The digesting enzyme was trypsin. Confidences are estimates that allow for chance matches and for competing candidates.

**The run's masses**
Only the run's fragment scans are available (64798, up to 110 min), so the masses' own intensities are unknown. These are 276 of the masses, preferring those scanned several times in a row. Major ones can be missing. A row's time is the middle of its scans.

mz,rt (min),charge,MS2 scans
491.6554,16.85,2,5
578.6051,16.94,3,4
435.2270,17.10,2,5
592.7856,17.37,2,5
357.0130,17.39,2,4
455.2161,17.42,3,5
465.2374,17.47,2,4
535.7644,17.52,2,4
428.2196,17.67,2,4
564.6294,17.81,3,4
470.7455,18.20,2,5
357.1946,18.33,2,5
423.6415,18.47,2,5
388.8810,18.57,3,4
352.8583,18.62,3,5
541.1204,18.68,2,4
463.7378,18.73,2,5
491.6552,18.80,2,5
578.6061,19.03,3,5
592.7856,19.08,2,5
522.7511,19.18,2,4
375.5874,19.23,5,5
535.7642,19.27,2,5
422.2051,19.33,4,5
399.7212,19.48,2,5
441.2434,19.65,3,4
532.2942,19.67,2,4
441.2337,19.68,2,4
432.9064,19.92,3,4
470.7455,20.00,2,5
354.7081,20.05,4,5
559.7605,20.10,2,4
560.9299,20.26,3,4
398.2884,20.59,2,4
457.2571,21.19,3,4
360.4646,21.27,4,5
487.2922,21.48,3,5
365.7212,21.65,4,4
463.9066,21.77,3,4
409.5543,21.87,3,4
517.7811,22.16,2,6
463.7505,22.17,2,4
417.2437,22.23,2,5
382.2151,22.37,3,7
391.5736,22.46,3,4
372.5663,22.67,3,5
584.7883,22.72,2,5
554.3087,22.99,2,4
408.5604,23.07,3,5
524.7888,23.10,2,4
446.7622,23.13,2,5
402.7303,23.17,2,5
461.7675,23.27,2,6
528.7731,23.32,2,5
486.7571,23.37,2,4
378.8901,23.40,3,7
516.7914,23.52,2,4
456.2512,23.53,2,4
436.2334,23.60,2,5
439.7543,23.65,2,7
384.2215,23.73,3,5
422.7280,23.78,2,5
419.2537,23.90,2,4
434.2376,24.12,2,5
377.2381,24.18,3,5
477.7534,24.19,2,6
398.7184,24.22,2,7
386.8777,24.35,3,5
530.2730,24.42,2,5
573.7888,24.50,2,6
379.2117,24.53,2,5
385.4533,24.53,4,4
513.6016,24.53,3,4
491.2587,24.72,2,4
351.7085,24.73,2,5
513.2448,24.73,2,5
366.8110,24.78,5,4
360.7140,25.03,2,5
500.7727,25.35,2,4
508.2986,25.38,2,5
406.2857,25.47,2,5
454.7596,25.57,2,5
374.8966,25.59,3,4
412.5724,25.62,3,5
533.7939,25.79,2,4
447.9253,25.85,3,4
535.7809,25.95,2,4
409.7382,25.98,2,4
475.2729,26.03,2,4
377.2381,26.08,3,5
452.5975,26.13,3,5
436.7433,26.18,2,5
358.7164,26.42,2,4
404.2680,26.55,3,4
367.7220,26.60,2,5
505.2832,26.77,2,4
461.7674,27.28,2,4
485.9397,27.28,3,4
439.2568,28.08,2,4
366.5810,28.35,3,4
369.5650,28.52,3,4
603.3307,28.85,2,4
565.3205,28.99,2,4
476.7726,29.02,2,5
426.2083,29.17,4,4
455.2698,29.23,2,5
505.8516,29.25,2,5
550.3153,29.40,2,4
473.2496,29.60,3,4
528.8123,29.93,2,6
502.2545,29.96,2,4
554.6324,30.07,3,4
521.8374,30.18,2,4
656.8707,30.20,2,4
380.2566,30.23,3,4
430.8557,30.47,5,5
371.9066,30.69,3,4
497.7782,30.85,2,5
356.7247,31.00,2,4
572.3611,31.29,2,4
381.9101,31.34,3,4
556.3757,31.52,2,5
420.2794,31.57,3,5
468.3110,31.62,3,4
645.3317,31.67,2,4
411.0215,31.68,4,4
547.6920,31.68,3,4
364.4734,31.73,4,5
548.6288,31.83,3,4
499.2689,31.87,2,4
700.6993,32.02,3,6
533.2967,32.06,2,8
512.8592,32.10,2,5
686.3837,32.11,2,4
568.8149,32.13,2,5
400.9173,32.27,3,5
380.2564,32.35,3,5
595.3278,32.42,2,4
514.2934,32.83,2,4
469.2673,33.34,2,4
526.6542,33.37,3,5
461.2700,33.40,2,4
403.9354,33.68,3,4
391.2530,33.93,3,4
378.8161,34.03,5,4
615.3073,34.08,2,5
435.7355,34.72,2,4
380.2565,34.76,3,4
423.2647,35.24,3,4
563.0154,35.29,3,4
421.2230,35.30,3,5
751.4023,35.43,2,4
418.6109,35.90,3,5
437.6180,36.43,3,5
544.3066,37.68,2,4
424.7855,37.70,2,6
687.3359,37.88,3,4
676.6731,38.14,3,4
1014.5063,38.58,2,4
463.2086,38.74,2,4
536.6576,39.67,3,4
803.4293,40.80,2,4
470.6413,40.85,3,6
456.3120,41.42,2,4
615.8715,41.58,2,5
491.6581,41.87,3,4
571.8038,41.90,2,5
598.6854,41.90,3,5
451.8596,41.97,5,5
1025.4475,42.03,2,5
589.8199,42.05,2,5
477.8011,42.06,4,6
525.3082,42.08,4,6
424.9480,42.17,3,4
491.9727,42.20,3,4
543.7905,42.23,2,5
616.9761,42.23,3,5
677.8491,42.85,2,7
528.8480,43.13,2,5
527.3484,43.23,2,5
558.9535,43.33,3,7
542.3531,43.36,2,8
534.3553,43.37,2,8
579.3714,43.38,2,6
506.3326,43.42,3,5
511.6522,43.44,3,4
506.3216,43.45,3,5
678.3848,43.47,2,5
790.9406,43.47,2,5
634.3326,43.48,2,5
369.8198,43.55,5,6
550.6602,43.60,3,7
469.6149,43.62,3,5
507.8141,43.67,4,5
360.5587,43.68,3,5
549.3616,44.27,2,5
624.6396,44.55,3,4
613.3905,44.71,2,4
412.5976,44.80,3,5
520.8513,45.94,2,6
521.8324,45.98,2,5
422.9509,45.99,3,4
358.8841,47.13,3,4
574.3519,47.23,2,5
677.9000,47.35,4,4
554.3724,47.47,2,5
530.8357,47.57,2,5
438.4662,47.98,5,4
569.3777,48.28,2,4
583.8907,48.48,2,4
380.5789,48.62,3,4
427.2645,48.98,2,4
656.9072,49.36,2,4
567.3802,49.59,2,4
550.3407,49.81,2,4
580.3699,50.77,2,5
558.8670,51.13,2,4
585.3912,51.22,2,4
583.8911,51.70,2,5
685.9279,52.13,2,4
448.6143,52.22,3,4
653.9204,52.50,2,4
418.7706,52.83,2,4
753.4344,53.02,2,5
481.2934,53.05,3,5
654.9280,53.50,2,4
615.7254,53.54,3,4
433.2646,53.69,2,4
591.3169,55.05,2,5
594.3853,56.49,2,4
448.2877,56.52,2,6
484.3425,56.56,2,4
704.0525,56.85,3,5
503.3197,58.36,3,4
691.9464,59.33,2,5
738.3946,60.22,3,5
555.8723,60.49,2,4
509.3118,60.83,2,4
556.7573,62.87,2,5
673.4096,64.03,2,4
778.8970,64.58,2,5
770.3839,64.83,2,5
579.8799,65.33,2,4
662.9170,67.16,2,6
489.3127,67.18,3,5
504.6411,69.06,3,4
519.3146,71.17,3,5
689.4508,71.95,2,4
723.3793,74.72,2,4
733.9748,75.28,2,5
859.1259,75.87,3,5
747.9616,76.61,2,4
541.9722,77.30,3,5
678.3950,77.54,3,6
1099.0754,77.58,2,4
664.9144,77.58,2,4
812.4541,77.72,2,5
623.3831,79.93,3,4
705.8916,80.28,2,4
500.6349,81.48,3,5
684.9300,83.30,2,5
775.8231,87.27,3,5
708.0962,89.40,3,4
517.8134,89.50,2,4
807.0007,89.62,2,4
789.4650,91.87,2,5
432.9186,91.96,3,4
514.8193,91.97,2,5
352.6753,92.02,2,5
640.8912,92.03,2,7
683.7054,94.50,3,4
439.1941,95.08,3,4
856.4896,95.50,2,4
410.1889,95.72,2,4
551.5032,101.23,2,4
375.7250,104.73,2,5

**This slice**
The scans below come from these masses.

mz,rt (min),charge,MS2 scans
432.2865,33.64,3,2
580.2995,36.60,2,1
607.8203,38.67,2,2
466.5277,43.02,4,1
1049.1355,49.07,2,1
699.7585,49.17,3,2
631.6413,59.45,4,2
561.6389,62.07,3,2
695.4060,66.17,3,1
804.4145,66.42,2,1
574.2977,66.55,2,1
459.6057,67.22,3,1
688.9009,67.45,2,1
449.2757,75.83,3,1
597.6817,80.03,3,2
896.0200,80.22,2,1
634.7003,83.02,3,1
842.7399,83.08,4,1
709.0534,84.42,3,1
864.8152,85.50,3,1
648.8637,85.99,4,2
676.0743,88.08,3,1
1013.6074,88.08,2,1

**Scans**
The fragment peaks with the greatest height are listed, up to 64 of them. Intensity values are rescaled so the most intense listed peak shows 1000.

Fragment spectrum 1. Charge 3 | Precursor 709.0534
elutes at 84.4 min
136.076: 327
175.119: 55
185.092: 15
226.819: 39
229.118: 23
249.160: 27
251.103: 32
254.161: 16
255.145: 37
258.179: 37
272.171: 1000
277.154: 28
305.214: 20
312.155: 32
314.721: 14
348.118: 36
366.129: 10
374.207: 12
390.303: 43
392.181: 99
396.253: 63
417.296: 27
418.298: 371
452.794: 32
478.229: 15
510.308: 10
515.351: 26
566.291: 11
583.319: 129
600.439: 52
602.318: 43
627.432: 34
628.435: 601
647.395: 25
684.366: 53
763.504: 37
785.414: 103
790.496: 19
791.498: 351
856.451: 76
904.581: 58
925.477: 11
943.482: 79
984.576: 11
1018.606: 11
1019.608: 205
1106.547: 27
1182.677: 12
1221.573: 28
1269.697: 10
Plausible peptides:
- (tmtpro)-LPIYLDYSATTPVDPR	high
Explained peaks:
- y(2), 272.171
- b(3), 628.435
- b(1), 418.298
- b(4), 791.498
- immonium Y, 136.076
- b(6), 1019.608
- y(5), 583.319
- y(7), 785.414
- int(YLD), 392.181
- y(9), 943.482
- y(8), 856.451
- b(5), 904.581
- y(1), 175.119
- y(6), 684.366
- a(3), 600.439
- int(PIYLD), 602.318
- a(1), 390.303
- a(4), 763.504
- y(2)-17, 255.145
- int(DYS-18), 348.118
- int(YS), 251.103
- int(PVD), 312.155
- int(IY), 277.154
- y(11), 1221.573
- y(10), 1106.547
- int(IY-28), 249.160
- b(2), 515.351
- int(LD), 229.118
- cleaved tag, 305.214
- y(2)-18, 254.161
- b(7), 1182.677
- int(PIY), 374.207
- y(5)-17, 566.291
- y(9)-18, 925.477
- int(DYS), 366.129
- b(8), 1269.697

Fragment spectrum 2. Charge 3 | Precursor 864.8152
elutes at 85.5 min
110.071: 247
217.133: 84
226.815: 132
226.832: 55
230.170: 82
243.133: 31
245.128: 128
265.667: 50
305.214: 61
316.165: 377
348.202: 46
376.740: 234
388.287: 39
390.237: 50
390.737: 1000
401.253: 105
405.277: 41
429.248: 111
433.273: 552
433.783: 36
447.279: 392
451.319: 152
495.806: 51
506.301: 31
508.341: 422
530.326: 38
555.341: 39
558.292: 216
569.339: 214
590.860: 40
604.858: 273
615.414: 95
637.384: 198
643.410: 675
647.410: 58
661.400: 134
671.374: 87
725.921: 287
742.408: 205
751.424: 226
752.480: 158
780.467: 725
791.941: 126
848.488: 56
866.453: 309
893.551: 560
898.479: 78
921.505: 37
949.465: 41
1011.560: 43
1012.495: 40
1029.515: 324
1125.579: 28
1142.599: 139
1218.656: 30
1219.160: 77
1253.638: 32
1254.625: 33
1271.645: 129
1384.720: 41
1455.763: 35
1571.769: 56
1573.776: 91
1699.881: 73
Plausible peptides:
- (tmtpro)-QPLHIPFAIELYDNEGK(tmtpro)	high
Explained peaks:
- b(4)^2, 390.737
- b(4), 780.467
- b(3), 643.410
- b(5), 893.551
- b(1), 433.273
- y(2), 508.341
- b(5)^2, 447.279
- int(PFA), 316.165
- y(6), 1029.515
- y(5), 866.453
- b(10)^2, 725.921
- b(8)^2, 604.858
- immonium H, 110.071
- y(4), 751.424
- int(PFAIE), 558.292
- b(7)^2, 569.339
- y(3), 637.384
- y(1), 451.319
- y(7), 1142.599
- b(9)^2, 661.400
- y(8), 1271.645
- int(PF), 245.128
- int(IPFA), 429.248
- a(3), 615.414
- int(PFAIEL), 671.374
- int(PF-28), 217.133
- y(13)-17^2, 898.479
- y(12), 1699.881
- cleaved tag, 305.214
- b(6)^2, 495.806
- int(PLH), 348.202
- y(9), 1384.720
- a(1), 405.277
- y(6)-17, 1012.495
- b(2), 530.326
- b(13)^2, 921.505
- y(10), 1455.763
- y(8)-17, 1254.625
- y(8)-18, 1253.638
- int(IE), 243.133
- y(7)-17, 1125.579

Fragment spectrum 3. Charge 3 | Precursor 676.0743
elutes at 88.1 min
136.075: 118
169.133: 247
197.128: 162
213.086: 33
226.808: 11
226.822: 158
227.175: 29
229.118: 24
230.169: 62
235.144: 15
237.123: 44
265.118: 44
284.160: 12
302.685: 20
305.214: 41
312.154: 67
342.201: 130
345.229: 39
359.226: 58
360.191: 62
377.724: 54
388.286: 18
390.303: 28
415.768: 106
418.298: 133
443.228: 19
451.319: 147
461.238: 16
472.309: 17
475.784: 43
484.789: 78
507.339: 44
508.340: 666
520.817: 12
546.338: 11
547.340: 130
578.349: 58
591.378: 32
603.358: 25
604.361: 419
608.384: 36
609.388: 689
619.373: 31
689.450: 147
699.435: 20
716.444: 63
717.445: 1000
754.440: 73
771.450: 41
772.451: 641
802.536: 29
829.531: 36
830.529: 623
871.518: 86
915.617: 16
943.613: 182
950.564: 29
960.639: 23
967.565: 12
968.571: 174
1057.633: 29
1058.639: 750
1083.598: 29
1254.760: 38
Plausible peptides:
- (tmtpro)-LEGILLDPVYTGK(tmtpro)	high
Explained peaks:
- b(4), 717.445
- b(7), 1058.639
- y(3), 609.388
- y(2), 508.340
- y(4), 772.451
- b(5), 830.529
- b(3), 604.361
- int(PV-28), 169.133
- b(6), 943.613
- y(6), 968.571
- int(PV), 197.128
- y(1), 451.319
- a(4), 689.450
- b(1), 418.298
- int(LLD), 342.201
- b(2), 547.340
- immonium Y, 136.075
- y(5), 871.518
- y(6)^2, 484.789
- y(4)-18, 754.440
- int(DPV), 312.154
- int(PVY), 360.191
- y(4)-18^2, 377.724
- int(YT-28), 237.123
- int(YT), 265.118
- y(6)-18^2, 475.784
- cleaved tag, 305.214
- b(9), 1254.760
- int(DP), 213.086
- y(3)-18, 591.378
- a(5), 802.536
- y(6)-18, 950.564
- int(IL), 227.175
- y(7), 1083.598
- a(1), 390.303
- int(LD), 229.118
- b(4)-18, 699.435
- int(PVYT), 461.238
- a(6), 915.617

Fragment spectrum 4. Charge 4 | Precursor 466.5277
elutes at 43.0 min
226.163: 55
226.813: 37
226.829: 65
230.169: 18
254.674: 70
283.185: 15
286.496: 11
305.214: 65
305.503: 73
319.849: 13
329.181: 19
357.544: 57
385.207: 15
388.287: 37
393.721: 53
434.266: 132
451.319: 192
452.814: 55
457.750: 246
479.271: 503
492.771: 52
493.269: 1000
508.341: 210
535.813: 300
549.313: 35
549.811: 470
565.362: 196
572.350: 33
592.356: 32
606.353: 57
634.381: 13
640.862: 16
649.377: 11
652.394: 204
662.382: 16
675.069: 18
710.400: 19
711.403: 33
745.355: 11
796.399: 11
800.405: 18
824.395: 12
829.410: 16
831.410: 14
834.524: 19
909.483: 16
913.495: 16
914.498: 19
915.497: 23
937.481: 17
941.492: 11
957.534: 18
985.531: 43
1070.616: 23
Plausible peptides:
- (tmtpro)-RMGHAGAIISGGK(tmtpro)	high
Explained peaks:
- b(7)^2, 493.269
- b(8)^2, 549.811
- b(6)^2, 457.750
- y(2), 508.341
- y(4), 652.394
- y(3), 565.362
- y(1), 451.319
- b(6)^3, 305.503
- y(2)^2, 254.674
- cleaved tag, 305.214
- b(9)^2, 606.353
- y(1)^2, 226.163
- b(4)^2, 393.721
- b(7), 985.531
- b(2), 592.356
- b(6), 914.498
- b(7)^3, 329.181
- a(7), 957.534
- b(10)-18^2, 640.862
- b(4)-17^2, 385.207
- y(3)^2, 283.185
- y(4)-18, 634.381
- b(3), 649.377
- b(5)^3, 286.496

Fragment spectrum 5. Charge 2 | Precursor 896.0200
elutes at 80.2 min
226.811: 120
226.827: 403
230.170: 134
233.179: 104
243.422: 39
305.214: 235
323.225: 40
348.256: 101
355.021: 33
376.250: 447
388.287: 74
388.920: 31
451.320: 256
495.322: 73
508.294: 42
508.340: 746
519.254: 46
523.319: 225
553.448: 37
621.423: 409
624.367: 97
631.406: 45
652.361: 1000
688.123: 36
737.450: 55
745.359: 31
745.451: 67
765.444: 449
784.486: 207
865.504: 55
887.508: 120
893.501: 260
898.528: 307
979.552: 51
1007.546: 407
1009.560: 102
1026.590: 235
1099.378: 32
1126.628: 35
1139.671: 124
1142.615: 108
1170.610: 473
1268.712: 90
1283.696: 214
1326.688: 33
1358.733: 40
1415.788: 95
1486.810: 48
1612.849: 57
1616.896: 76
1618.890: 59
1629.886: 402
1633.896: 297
Plausible peptides:
- (tmtpro)-AFEIQNYIGK(tmtpro)	high
Explained peaks:
- b(3), 652.361
- y(2), 508.340
- b(7), 1170.610
- b(4), 765.444
- b(1), 376.250
- y(3), 621.423
- b(6), 1007.546
- y(5), 898.528
- b(5), 893.501
- y(1), 451.320
- y(6), 1026.590
- cleaved tag, 305.214
- b(2), 523.319
- b(8), 1283.696
- y(4), 784.486
- y(7), 1139.671
- precursor-17^2, 887.508
- a(7), 1142.615
- y(6)-17, 1009.560
- a(1), 348.256
- a(3), 624.367
- y(9), 1415.788
- y(8), 1268.712
- a(2), 495.322
- a(4), 737.450
- a(5), 865.504
- a(6), 979.552
- int(IQNY), 519.254

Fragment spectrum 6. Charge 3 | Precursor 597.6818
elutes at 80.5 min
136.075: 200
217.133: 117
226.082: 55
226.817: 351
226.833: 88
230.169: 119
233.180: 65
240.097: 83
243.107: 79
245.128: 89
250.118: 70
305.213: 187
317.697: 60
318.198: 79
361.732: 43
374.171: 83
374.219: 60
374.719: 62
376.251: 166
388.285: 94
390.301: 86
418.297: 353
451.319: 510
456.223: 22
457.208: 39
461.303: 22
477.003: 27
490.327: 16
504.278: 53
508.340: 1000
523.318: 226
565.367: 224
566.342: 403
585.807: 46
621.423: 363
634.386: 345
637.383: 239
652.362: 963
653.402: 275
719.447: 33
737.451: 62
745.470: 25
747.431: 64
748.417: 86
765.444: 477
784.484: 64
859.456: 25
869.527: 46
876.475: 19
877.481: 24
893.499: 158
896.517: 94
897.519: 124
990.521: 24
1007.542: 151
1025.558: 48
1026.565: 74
The same neutral mass as scan 5, in a different charge state and at about the same time. The peaks in common include scan 5's b(3), b(4), b(5), b(6), y(1), y(2), y(3) and y(4).
Plausible peptides:
- (tmtpro)-AFEIQNYIGK(tmtpro)	high
Explained peaks:
- y(2), 508.340
- b(3), 652.362
- y(1), 451.319
- b(4), 765.444
- y(3), 621.423
- b(2), 523.318
- immonium Y, 136.075
- cleaved tag, 305.213
- b(1), 376.251
- b(5), 893.499
- b(6), 1007.542
- int(QN), 243.107
- b(4)-18, 747.431
- y(4), 784.484
- a(4), 737.451
- b(6)-17, 990.521
- b(5)-17, 876.475
- y(2)-18, 490.327

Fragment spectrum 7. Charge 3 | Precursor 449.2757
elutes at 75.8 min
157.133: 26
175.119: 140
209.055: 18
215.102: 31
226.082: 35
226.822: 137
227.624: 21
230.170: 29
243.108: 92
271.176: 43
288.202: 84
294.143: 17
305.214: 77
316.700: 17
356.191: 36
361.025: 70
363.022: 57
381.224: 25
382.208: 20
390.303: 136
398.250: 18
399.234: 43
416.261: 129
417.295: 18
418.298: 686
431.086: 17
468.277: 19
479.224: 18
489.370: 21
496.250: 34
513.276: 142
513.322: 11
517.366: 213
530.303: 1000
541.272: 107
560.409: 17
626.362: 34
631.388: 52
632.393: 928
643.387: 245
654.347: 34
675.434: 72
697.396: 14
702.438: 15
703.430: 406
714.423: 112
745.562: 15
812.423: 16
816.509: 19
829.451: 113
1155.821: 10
Plausible peptides:
- (tmtpro)-LVDAINQLR	high
Explained peaks:
- y(4), 530.303
- b(3), 632.393
- b(1), 418.298
- b(4), 703.430
- y(5), 643.387
- b(2), 517.366
- y(4)-17, 513.276
- y(1), 175.119
- a(1), 390.303
- y(3), 416.261
- y(7), 829.451
- y(6), 714.423
- int(NQ), 243.108
- y(2), 288.202
- cleaved tag, 305.214
- a(4), 675.434
- y(2)-17, 271.176
- y(3)-17, 399.234
- int(INQ), 356.191
- y(5)-17, 626.362
- int(VD), 215.102
- a(2), 489.370
- b(5), 816.509
- y(3)-18, 398.250
- y(7)-17, 812.423
- y(6)-17, 697.396

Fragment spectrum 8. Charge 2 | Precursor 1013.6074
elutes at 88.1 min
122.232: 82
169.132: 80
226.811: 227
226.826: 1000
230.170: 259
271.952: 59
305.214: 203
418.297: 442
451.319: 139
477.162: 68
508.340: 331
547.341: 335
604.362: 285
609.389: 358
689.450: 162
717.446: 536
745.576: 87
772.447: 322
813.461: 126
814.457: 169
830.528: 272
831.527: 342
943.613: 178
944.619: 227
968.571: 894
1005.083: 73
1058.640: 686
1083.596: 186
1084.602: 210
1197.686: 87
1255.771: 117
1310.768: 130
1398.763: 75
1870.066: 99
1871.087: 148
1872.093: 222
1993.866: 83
The same neutral mass as scan 3, in a different charge state and at about the same time. Recurring here: that scan's b(6), b(7), y(1), y(2), y(3), y(4), y(6) and y(7).
Plausible peptides:
- (tmtpro)-LEGILLDPVYTGK(tmtpro)	high
Explained peaks:
- y(6), 968.571
- b(7), 1058.640
- b(4), 717.446
- b(1), 418.297
- y(3), 609.389
- b(2), 547.341
- y(2), 508.340
- y(4), 772.447
- b(3), 604.362
- b(5), 830.528
- y(7)+i, 1084.602
- cleaved tag, 305.214
- y(7), 1083.596
- b(6), 943.613
- a(4), 689.450
- y(1), 451.319
- precursor-17^2, 1005.083

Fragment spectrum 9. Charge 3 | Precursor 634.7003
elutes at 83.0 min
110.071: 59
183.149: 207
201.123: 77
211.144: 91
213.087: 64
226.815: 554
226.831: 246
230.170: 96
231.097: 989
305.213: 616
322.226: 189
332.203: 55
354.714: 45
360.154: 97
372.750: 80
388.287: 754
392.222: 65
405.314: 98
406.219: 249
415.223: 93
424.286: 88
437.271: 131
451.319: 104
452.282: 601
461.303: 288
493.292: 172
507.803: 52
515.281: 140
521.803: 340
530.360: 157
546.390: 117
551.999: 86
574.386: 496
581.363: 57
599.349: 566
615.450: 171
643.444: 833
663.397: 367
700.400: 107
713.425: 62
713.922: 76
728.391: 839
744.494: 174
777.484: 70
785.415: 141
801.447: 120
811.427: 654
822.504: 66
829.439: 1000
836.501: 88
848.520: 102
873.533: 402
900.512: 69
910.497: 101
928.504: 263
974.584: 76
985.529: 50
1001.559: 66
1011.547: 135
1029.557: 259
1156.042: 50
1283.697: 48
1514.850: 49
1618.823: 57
Plausible peptides:
- (tmtpro)-FFETVTPIK(tmtpro)PD	high
Explained peaks:
- b(4), 829.439
- y(2), 231.097
- b(3), 728.391
- int(PIK(tmtpro)), 643.444
- b(4)-18, 811.427
- cleaved tag, 305.213
- b(1), 452.282
- b(2), 599.349
- y(5), 873.533
- y(3), 663.397
- b(5), 928.504
- b(6), 1029.557
- int(PI-28), 183.149
- int(TPIK(tmtpro)), 744.494
- int(K(tmtpro)P), 530.360
- b(6)-18, 1011.547
- y(5)^2, 437.271
- a(4), 801.447
- int(IK(tmtpro)), 546.390
- a(3), 700.400
- b(5)-18, 910.497
- int(PI), 211.144
- a(1), 424.286
- b(9)^2, 836.501
- int(TV), 201.123
- y(6), 974.584
- a(5), 900.512
- a(6), 1001.559
- y(2)-18, 213.087
- y(3)^2, 332.203

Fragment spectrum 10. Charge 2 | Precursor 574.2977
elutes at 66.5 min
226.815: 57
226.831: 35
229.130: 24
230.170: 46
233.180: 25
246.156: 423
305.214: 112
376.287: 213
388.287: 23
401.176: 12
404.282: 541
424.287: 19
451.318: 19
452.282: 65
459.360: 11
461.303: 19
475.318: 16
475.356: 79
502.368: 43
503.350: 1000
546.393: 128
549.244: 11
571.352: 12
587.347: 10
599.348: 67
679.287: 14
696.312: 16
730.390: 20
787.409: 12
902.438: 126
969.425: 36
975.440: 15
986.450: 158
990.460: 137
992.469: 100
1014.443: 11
Plausible peptides:
- (tmtpro)-FFMGDAR	high
Explained peaks:
- y(2), 246.156
- b(5), 902.438
- cleaved tag, 305.214
- b(2), 599.348
- b(1), 452.282
- y(2)-17, 229.130
- b(3), 730.390
- a(1), 424.287
- y(6), 696.312
- y(6)-17, 679.287
- a(2), 571.352
- b(4), 787.409
- y(4)-17, 401.176
- y(5), 549.244

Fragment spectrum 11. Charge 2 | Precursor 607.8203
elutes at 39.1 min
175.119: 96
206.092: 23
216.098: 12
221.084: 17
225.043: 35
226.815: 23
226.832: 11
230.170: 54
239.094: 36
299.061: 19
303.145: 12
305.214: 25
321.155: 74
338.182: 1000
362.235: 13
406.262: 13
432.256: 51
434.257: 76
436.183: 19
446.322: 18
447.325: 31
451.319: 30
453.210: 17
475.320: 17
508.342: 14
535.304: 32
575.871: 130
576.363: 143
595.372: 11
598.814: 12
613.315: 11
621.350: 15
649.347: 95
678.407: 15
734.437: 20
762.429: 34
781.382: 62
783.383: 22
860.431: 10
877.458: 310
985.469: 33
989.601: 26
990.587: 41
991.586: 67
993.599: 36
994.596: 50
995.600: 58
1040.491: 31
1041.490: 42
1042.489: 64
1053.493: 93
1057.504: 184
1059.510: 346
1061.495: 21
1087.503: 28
Plausible peptides:
- (tmtpro)-ETNIDYR	high
Explained peaks:
- y(2), 338.182
- b(5), 877.458
- y(1), 175.119
- b(3), 649.347
- b(1), 434.257
- y(2)-17, 321.155
- y(6), 781.382
- b(4), 762.429
- b(2), 535.304
- cleaved tag, 305.214
- a(4), 734.437
- y(3)-17, 436.183
- y(3), 453.210
- a(3), 621.350
- a(1), 406.262
- precursor-18^2, 598.814
- int(TN), 216.098
- b(5)-17, 860.431

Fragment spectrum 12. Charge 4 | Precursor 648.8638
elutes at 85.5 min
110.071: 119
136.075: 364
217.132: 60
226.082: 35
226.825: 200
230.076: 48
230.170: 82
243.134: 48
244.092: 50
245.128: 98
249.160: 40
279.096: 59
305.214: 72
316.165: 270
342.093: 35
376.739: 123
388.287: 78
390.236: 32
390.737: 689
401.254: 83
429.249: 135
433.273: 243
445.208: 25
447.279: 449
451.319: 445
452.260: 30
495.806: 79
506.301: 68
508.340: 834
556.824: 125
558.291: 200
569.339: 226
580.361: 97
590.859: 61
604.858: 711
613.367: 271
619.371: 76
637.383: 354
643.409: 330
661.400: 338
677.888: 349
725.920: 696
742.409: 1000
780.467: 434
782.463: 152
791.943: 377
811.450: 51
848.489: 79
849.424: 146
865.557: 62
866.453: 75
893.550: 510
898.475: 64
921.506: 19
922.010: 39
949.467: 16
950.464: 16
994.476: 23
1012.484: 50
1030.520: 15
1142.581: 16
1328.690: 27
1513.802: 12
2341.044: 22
The same neutral mass as scan 2, in a different charge state and at about the same time. Recurring here: scan 2's b(8)^2, b(9)^2, b(10)^2, b(13)^2, y(1), y(2), y(3) and y(5).
Plausible peptides:
- (tmtpro)-QPLHIPFAIELYDNEGK(tmtpro)	high
Explained peaks:
- y(2), 508.340
- b(8)^2, 604.858
- b(10)^2, 725.920
- b(4)^2, 390.737
- b(5), 893.550
- b(5)^2, 447.279
- y(1), 451.319
- b(4), 780.467
- immonium Y, 136.075
- y(3), 637.383
- b(9)^2, 661.400
- b(3), 643.409
- int(PFA), 316.165
- b(1), 433.273
- b(7)^2, 569.339
- int(PFAIE), 558.291
- b(11)^2, 782.463
- y(5)-17, 849.424
- int(IPFA), 429.249
- immonium H, 110.071
- int(PF), 245.128
- b(6)^2, 495.806
- y(3)-18, 619.371
- y(5), 866.453
- cleaved tag, 305.214
- y(13)-17^2, 898.475
- a(5), 865.557
- int(PF-28), 217.132
- int(YD), 279.096
- int(NE), 244.092
- y(6)-17, 1012.484
- int(IE), 243.134
- int(DN), 230.076
- b(13)^2+i, 922.010
- int(NE-18), 226.082
- b(13)^2, 921.506

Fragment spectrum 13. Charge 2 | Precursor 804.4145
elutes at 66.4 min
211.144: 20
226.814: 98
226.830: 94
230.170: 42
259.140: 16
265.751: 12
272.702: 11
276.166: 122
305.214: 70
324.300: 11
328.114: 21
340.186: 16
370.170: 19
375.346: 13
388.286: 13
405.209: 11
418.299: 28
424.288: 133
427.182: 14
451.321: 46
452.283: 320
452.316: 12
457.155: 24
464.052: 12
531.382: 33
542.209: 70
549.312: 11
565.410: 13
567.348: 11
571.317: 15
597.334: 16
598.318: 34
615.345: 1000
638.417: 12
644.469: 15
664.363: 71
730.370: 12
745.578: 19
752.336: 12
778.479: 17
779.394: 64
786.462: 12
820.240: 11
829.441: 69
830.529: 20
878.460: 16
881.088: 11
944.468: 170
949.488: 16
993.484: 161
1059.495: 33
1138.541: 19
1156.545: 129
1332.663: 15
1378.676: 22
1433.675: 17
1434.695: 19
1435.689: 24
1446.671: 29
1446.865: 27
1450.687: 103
Plausible peptides:
- (tmtpro)-FPN(deam)DVDPIETR	high
Explained peaks:
- y(5), 615.345
- b(1), 452.283
- y(8), 944.468
- b(6), 993.484
- a(1), 424.288
- y(10), 1156.545
- y(2), 276.166
- b(3), 664.363
- cleaved tag, 305.214
- int(PN(deam)DVD), 542.209
- y(7), 829.441
- b(4), 779.394
- y(5)-17, 598.318
- y(9), 1059.495
- int(PN(deam)D), 328.114
- int(PI), 211.144
- y(10)-18, 1138.541
- y(2)-17, 259.140
- y(5)-18, 597.334
- int(PIE), 340.186
- b(5), 878.460
- b(9), 1332.663
- int(PN(deam)DV), 427.182
- y(6), 730.370
- y(3), 405.209

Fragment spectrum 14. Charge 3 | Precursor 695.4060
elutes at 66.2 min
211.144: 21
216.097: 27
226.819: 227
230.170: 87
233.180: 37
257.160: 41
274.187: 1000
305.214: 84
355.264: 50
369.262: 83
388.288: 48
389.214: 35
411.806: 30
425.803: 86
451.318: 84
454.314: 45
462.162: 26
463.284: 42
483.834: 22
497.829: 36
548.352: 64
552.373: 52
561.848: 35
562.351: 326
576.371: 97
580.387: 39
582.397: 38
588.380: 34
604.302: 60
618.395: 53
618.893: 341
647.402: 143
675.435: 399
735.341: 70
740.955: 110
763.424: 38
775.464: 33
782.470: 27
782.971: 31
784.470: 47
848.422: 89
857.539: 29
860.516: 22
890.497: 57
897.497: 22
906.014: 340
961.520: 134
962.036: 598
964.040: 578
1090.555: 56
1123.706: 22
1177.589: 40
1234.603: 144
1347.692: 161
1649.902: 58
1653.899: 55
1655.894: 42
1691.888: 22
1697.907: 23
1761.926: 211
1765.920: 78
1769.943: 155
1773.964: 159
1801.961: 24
Plausible peptides:
- (tmtpro)-K(tmtpro)LGSEILMSQDVR	high
Explained peaks:
- y(2), 274.187
- b(7)^2, 675.435
- b(6)^2, 618.893
- b(11)^2, 906.014
- b(5)^2, 562.351
- y(12), 1347.692
- y(11), 1234.603
- y(8), 961.520
- b(8)^2, 740.955
- y(7), 848.422
- b(2)^2, 425.803
- cleaved tag, 305.214
- b(1)^2, 369.262
- y(6), 735.341
- y(5), 604.302
- y(9), 1090.555
- b(9)^2, 784.470
- b(3)^2, 454.314
- y(2)-17, 257.160
- y(10), 1177.589
- b(4)^2, 497.829
- y(3), 389.214
- b(9)-18^2, 775.464
- int(SQ), 216.097
- int(MSQD), 462.162
- b(11)-17^2, 897.497

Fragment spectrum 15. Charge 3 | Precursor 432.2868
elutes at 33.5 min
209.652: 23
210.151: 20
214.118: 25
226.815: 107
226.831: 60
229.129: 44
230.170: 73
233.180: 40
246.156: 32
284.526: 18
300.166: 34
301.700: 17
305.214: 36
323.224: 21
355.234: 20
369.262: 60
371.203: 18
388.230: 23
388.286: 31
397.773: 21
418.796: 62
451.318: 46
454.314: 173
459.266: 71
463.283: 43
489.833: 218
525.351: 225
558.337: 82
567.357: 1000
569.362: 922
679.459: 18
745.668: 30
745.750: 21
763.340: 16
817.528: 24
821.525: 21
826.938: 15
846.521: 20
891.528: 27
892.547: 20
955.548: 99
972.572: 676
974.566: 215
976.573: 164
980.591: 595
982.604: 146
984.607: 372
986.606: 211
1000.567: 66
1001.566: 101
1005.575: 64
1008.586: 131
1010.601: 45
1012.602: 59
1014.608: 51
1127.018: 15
Plausible peptides:
- (tmtpro)-K(tmtpro)VAAAAR	high
Explained peaks:
- b(5)^2, 525.351
- b(4)^2, 489.833
- b(3)^2, 454.314
- y(6), 558.337
- y(5), 459.266
- b(2)^2, 418.796
- b(1)^2, 369.262
- y(2)-17, 229.129
- cleaved tag, 305.214
- y(3)-17, 300.166
- y(2), 246.156
- y(4), 388.230
- y(4)-17, 371.203

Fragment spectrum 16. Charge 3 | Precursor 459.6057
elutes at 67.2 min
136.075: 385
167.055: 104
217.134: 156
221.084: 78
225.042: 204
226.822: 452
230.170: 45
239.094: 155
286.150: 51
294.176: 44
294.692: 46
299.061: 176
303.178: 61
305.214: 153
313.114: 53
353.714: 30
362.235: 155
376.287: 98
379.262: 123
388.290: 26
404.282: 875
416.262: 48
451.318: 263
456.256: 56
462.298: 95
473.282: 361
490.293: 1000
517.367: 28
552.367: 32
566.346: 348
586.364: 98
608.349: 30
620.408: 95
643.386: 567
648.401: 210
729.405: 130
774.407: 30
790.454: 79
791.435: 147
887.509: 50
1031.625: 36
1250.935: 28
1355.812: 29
Plausible peptides:
- (tmtpro)-GQPFGLGLGAR	high
Explained peaks:
- b(2), 490.293
- y(7), 643.386
- y(5), 473.282
- b(1), 362.235
- cleaved tag, 305.214
- b(5), 791.435
- y(6), 586.364
- a(2), 462.298
- y(8), 790.454
- y(3), 303.178
- y(5)-17, 456.256
- y(3)-17, 286.150
- y(9), 887.509
- y(4), 416.262
- b(5)-17, 774.407

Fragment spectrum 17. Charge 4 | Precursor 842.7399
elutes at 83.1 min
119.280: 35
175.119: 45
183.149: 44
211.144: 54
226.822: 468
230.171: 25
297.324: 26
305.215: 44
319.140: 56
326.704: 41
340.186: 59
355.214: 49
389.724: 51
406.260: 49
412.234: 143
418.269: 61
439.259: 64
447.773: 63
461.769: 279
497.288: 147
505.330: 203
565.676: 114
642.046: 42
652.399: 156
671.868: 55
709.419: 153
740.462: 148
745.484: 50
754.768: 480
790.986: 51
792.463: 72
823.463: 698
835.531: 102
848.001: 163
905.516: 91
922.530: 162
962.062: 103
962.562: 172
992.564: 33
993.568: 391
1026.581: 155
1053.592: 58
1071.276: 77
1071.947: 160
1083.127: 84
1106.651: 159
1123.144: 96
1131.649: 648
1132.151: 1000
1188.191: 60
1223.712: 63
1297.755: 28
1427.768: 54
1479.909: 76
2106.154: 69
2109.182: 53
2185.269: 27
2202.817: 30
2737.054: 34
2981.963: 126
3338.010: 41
Plausible peptides:
- (tmtpro)-TVFGNVALPLELDNTPK(tmtpro)DEVK(tmtpro)R	high
Explained peaks:
- y(14)^2+i, 1132.151
- b(5), 823.463
- y(14)^2, 1131.649
- y(14)^3, 754.768
- b(7), 993.568
- b(2), 505.330
- y(11)^2+i, 962.562
- y(9)^2, 848.001
- b(6), 922.530
- b(8), 1106.651
- b(3), 652.399
- y(12)^2, 1026.581
- b(4), 709.419
- y(7)^2, 740.462
- y(9)^3, 565.676
- y(11)^2, 962.062
- y(4), 835.531
- y(14)-17^2, 1123.144
- y(10)^2, 905.516
- y(13)^2, 1083.127
- y(7), 1479.909
- y(15)^3, 792.463
- y(16)^2, 1223.712
- y(4)^2, 418.269
- y(15)^2, 1188.191
- int(PLE), 340.186
- int(FGN), 319.140
- int(LP), 211.144
- y(8)^2, 790.986
- b(1), 406.260
- y(1), 175.119
- int(LP-28), 183.149
- cleaved tag, 305.215

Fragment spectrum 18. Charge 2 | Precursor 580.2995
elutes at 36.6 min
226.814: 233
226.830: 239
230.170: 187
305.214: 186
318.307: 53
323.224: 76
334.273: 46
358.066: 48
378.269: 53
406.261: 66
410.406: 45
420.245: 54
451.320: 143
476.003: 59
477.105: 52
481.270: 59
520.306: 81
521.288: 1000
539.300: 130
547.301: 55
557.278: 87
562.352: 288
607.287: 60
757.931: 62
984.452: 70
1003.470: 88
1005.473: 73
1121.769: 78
Plausible peptides: no peptide assigned

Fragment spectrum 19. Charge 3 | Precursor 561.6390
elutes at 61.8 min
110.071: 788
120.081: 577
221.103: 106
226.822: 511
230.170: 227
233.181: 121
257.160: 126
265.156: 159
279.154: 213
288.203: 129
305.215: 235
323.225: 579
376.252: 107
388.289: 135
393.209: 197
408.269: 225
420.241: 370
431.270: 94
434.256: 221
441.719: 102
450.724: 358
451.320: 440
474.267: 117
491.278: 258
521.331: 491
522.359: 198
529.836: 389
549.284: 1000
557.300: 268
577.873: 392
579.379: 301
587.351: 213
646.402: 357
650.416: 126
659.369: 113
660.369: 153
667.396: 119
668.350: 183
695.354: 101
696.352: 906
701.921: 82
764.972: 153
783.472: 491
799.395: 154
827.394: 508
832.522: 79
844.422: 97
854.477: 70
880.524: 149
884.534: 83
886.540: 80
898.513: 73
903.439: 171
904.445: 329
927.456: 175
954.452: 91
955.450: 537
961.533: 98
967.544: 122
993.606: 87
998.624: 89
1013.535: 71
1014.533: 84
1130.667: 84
Plausible peptides:
- (tmtpro)-DHLDDPVIGELR	high
Explained peaks:
- immonium H, 110.071
- y(7), 783.472
- b(1), 420.241
- b(5)^2, 450.724
- b(2), 557.300
- cleaved tag, 305.215
- y(5), 587.351
- b(2)^2, 279.154
- b(4)^2, 393.209
- y(2), 288.203
- y(4), 474.267
- b(5)-18^2, 441.719
- y(9)+i, 1014.533
- y(9), 1013.535

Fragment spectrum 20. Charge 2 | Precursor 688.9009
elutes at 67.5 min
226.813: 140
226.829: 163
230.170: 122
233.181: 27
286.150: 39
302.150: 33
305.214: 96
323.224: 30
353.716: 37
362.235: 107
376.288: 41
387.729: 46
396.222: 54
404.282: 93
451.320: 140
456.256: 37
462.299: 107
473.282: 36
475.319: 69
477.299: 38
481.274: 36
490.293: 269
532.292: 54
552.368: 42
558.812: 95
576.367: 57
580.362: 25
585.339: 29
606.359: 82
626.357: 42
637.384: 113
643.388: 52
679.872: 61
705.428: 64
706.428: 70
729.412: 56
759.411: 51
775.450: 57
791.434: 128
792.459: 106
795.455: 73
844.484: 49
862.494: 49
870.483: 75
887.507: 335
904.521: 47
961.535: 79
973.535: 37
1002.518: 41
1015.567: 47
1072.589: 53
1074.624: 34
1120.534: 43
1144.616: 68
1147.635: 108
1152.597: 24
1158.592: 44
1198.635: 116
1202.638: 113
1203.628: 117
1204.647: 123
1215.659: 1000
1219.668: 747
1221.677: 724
The same neutral mass as scan 16, in a different charge state and at about the same time. Shared peaks include that scan's b(1), b(2), b(5), y(5), y(7) and y(9).
Plausible peptides:
- (tmtpro)-GQPFGLGLGAR	high
Explained peaks:
- y(9), 887.507
- b(2), 490.293
- b(5), 791.434
- a(2), 462.299
- b(1), 362.235
- cleaved tag, 305.214
- b(7), 961.535
- y(9)-17, 870.483
- y(7), 643.388
- b(6), 904.521
- y(10), 1015.567
- y(7)-17, 626.357
- y(3)-17, 286.150
- y(5)-17, 456.256
- y(5), 473.282
- b(8), 1074.624
- int(PFG), 302.150
- int(PFGLGL), 585.339
Probable second peptide in the scan: (tmtpro)-VAMVSMTGSVSAGEK(tmtpro), 3+, precursor 688.04. Ions: y(1) 451.320, b(2) 475.319, y(2) 580.362, b(3) 606.359, y(3) 637.384, b(4) 705.428, b(5) 792.459, y(5) 795.455

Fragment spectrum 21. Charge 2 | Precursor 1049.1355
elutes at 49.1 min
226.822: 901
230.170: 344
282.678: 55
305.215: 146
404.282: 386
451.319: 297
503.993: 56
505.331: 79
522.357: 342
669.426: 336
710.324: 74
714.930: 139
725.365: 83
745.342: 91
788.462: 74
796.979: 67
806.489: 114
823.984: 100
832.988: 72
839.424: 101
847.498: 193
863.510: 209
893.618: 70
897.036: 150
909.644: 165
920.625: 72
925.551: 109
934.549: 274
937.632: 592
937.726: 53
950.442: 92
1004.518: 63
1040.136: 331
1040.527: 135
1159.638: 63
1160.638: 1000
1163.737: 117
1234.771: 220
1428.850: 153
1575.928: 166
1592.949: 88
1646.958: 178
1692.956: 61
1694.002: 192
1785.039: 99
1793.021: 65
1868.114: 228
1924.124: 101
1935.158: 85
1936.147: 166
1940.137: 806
Plausible peptides:
- (tmtpro)-VTK(tmtpro)PEAGHFAK(tmtpro)	high
Explained peaks:
- y(8), 1160.638
- b(3), 937.632
- b(1), 404.282
- y(2), 522.357
- y(3), 669.426
- precursor-18^2, 1040.136
- y(1), 451.319
- y(6), 934.549
- b(6), 1234.771
- y(5), 863.510
- y(10)^2, 847.498
- y(10), 1694.002
- b(10), 1646.958
- b(9), 1575.928
- a(3), 909.644
- b(8), 1428.850
- cleaved tag, 305.215
- b(8)^2, 714.930
- b(5), 1163.737
- y(4), 806.489
- b(10)^2, 823.984
- y(9), 1592.949
- b(2), 505.331
- b(9)^2, 788.462
- y(9)^2, 796.979

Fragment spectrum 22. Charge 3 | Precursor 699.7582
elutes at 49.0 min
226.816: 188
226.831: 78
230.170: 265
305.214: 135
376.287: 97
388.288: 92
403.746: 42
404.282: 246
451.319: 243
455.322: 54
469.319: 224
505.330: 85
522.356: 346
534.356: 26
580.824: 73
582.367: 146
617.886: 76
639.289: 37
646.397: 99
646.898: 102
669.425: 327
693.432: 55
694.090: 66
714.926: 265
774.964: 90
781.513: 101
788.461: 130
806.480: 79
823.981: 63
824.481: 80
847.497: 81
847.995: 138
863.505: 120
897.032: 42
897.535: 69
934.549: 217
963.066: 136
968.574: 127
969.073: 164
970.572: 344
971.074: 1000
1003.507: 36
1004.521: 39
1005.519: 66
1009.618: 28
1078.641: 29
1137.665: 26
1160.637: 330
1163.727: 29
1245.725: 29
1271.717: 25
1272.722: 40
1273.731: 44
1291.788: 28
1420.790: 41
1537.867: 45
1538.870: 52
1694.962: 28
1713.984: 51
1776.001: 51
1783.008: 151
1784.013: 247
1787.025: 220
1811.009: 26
Same neutral mass as scan 21, at another charge and at about the same time. The peaks in common include scan 21's y(1), y(2), y(3), y(4), y(5), y(6), y(8) and y(10)^2.
Plausible peptides:
- (tmtpro)-VTK(tmtpro)PEAGHFAK(tmtpro)	high
Explained peaks:
- y(2), 522.356
- y(8), 1160.637
- y(3), 669.425
- b(8)^2, 714.926
- b(1), 404.282
- y(1), 451.319
- b(3)^2, 469.319
- y(6), 934.549
- b(5)^2, 582.367
- y(10)^2+i, 847.995
- cleaved tag, 305.214
- b(9)^2, 788.461
- y(5), 863.505
- b(7)^2+i, 646.898
- b(7)^2, 646.397
- a(1), 376.287
- b(2), 505.330
- y(10)^2, 847.497
- b(10)^2+i, 824.481
- y(4), 806.480
- b(6)^2, 617.886
- y(8)^2, 580.824
- precursor-17^3, 694.090
- b(10)^2, 823.981
- y(4)^2, 403.746
- int(PEAGHF), 639.289
- b(5), 1163.727
- b(7), 1291.788
- int(TK(tmtpro)), 534.356

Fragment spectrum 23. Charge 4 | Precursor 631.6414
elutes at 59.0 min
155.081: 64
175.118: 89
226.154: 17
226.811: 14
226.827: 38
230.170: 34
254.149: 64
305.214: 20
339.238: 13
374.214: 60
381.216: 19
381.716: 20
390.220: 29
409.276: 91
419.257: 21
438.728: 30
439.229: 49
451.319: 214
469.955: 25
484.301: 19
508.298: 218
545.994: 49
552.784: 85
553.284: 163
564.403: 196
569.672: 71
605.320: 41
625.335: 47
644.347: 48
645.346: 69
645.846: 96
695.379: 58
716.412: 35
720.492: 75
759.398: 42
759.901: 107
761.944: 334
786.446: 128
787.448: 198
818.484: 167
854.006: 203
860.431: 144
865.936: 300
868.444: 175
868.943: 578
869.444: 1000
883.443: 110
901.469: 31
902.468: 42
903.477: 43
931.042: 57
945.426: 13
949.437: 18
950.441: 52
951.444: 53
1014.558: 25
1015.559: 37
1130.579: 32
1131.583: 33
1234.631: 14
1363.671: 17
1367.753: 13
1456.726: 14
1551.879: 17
Plausible peptides:
- (tmtpro)-RK(tmtpro)ITQGDDLAPGVLK(tmtpro)	high
Explained peaks:
- b(8)^2, 761.944
- b(8)^3, 508.298
- y(1), 451.319
- b(10)^2, 854.006
- y(2), 564.403
- b(9)^2, 818.484
- y(5)^2, 409.276
- y(4), 720.492
- b(10)^3, 569.672
- int(PGV), 254.149
- b(12)^2, 931.042
- b(9)^3, 545.994
- b(7)^3, 469.955
- cleaved tag, 305.214
Probable second peptide in the scan: (tmtpro)-NGERDIDALVEQAR, 3+, precursor 630.67. Ions: y(1) 175.118, y(3) 374.214, b(3) 605.320, y(7) 786.446, y(8) 901.469, y(9) 1014.558

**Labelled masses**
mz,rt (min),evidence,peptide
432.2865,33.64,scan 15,(tmtpro)-K(tmtpro)VAAAAR
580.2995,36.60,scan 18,no label
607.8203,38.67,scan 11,(tmtpro)-ETNIDYR
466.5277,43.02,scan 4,(tmtpro)-RMGHAGAIISGGK(tmtpro)
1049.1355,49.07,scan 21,(tmtpro)-VTK(tmtpro)PEAGHFAK(tmtpro)
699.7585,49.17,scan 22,(tmtpro)-VTK(tmtpro)PEAGHFAK(tmtpro)
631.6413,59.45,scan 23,(tmtpro)-RK(tmtpro)ITQGDDLAPGVLK(tmtpro)
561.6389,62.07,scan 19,(tmtpro)-DHLDDPVIGELR
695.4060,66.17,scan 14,(tmtpro)-K(tmtpro)LGSEILMSQDVR
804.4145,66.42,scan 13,(tmtpro)-FPN(deam)DVDPIETR
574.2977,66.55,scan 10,(tmtpro)-FFMGDAR
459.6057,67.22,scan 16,(tmtpro)-GQPFGLGLGAR
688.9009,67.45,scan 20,(tmtpro)-GQPFGLGLGAR
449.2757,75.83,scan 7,(tmtpro)-LVDAINQLR
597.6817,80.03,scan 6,(tmtpro)-AFEIQNYIGK(tmtpro)
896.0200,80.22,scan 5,(tmtpro)-AFEIQNYIGK(tmtpro)
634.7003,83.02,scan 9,(tmtpro)-FFETVTPIK(tmtpro)PD
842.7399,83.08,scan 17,(tmtpro)-TVFGNVALPLELDNTPK(tmtpro)DEVK(tmtpro)R
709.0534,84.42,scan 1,(tmtpro)-LPIYLDYSATTPVDPR
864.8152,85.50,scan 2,(tmtpro)-QPLHIPFAIELYDNEGK(tmtpro)
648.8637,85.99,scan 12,(tmtpro)-QPLHIPFAIELYDNEGK(tmtpro)
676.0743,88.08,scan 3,(tmtpro)-LEGILLDPVYTGK(tmtpro)
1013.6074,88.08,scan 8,(tmtpro)-LEGILLDPVYTGK(tmtpro)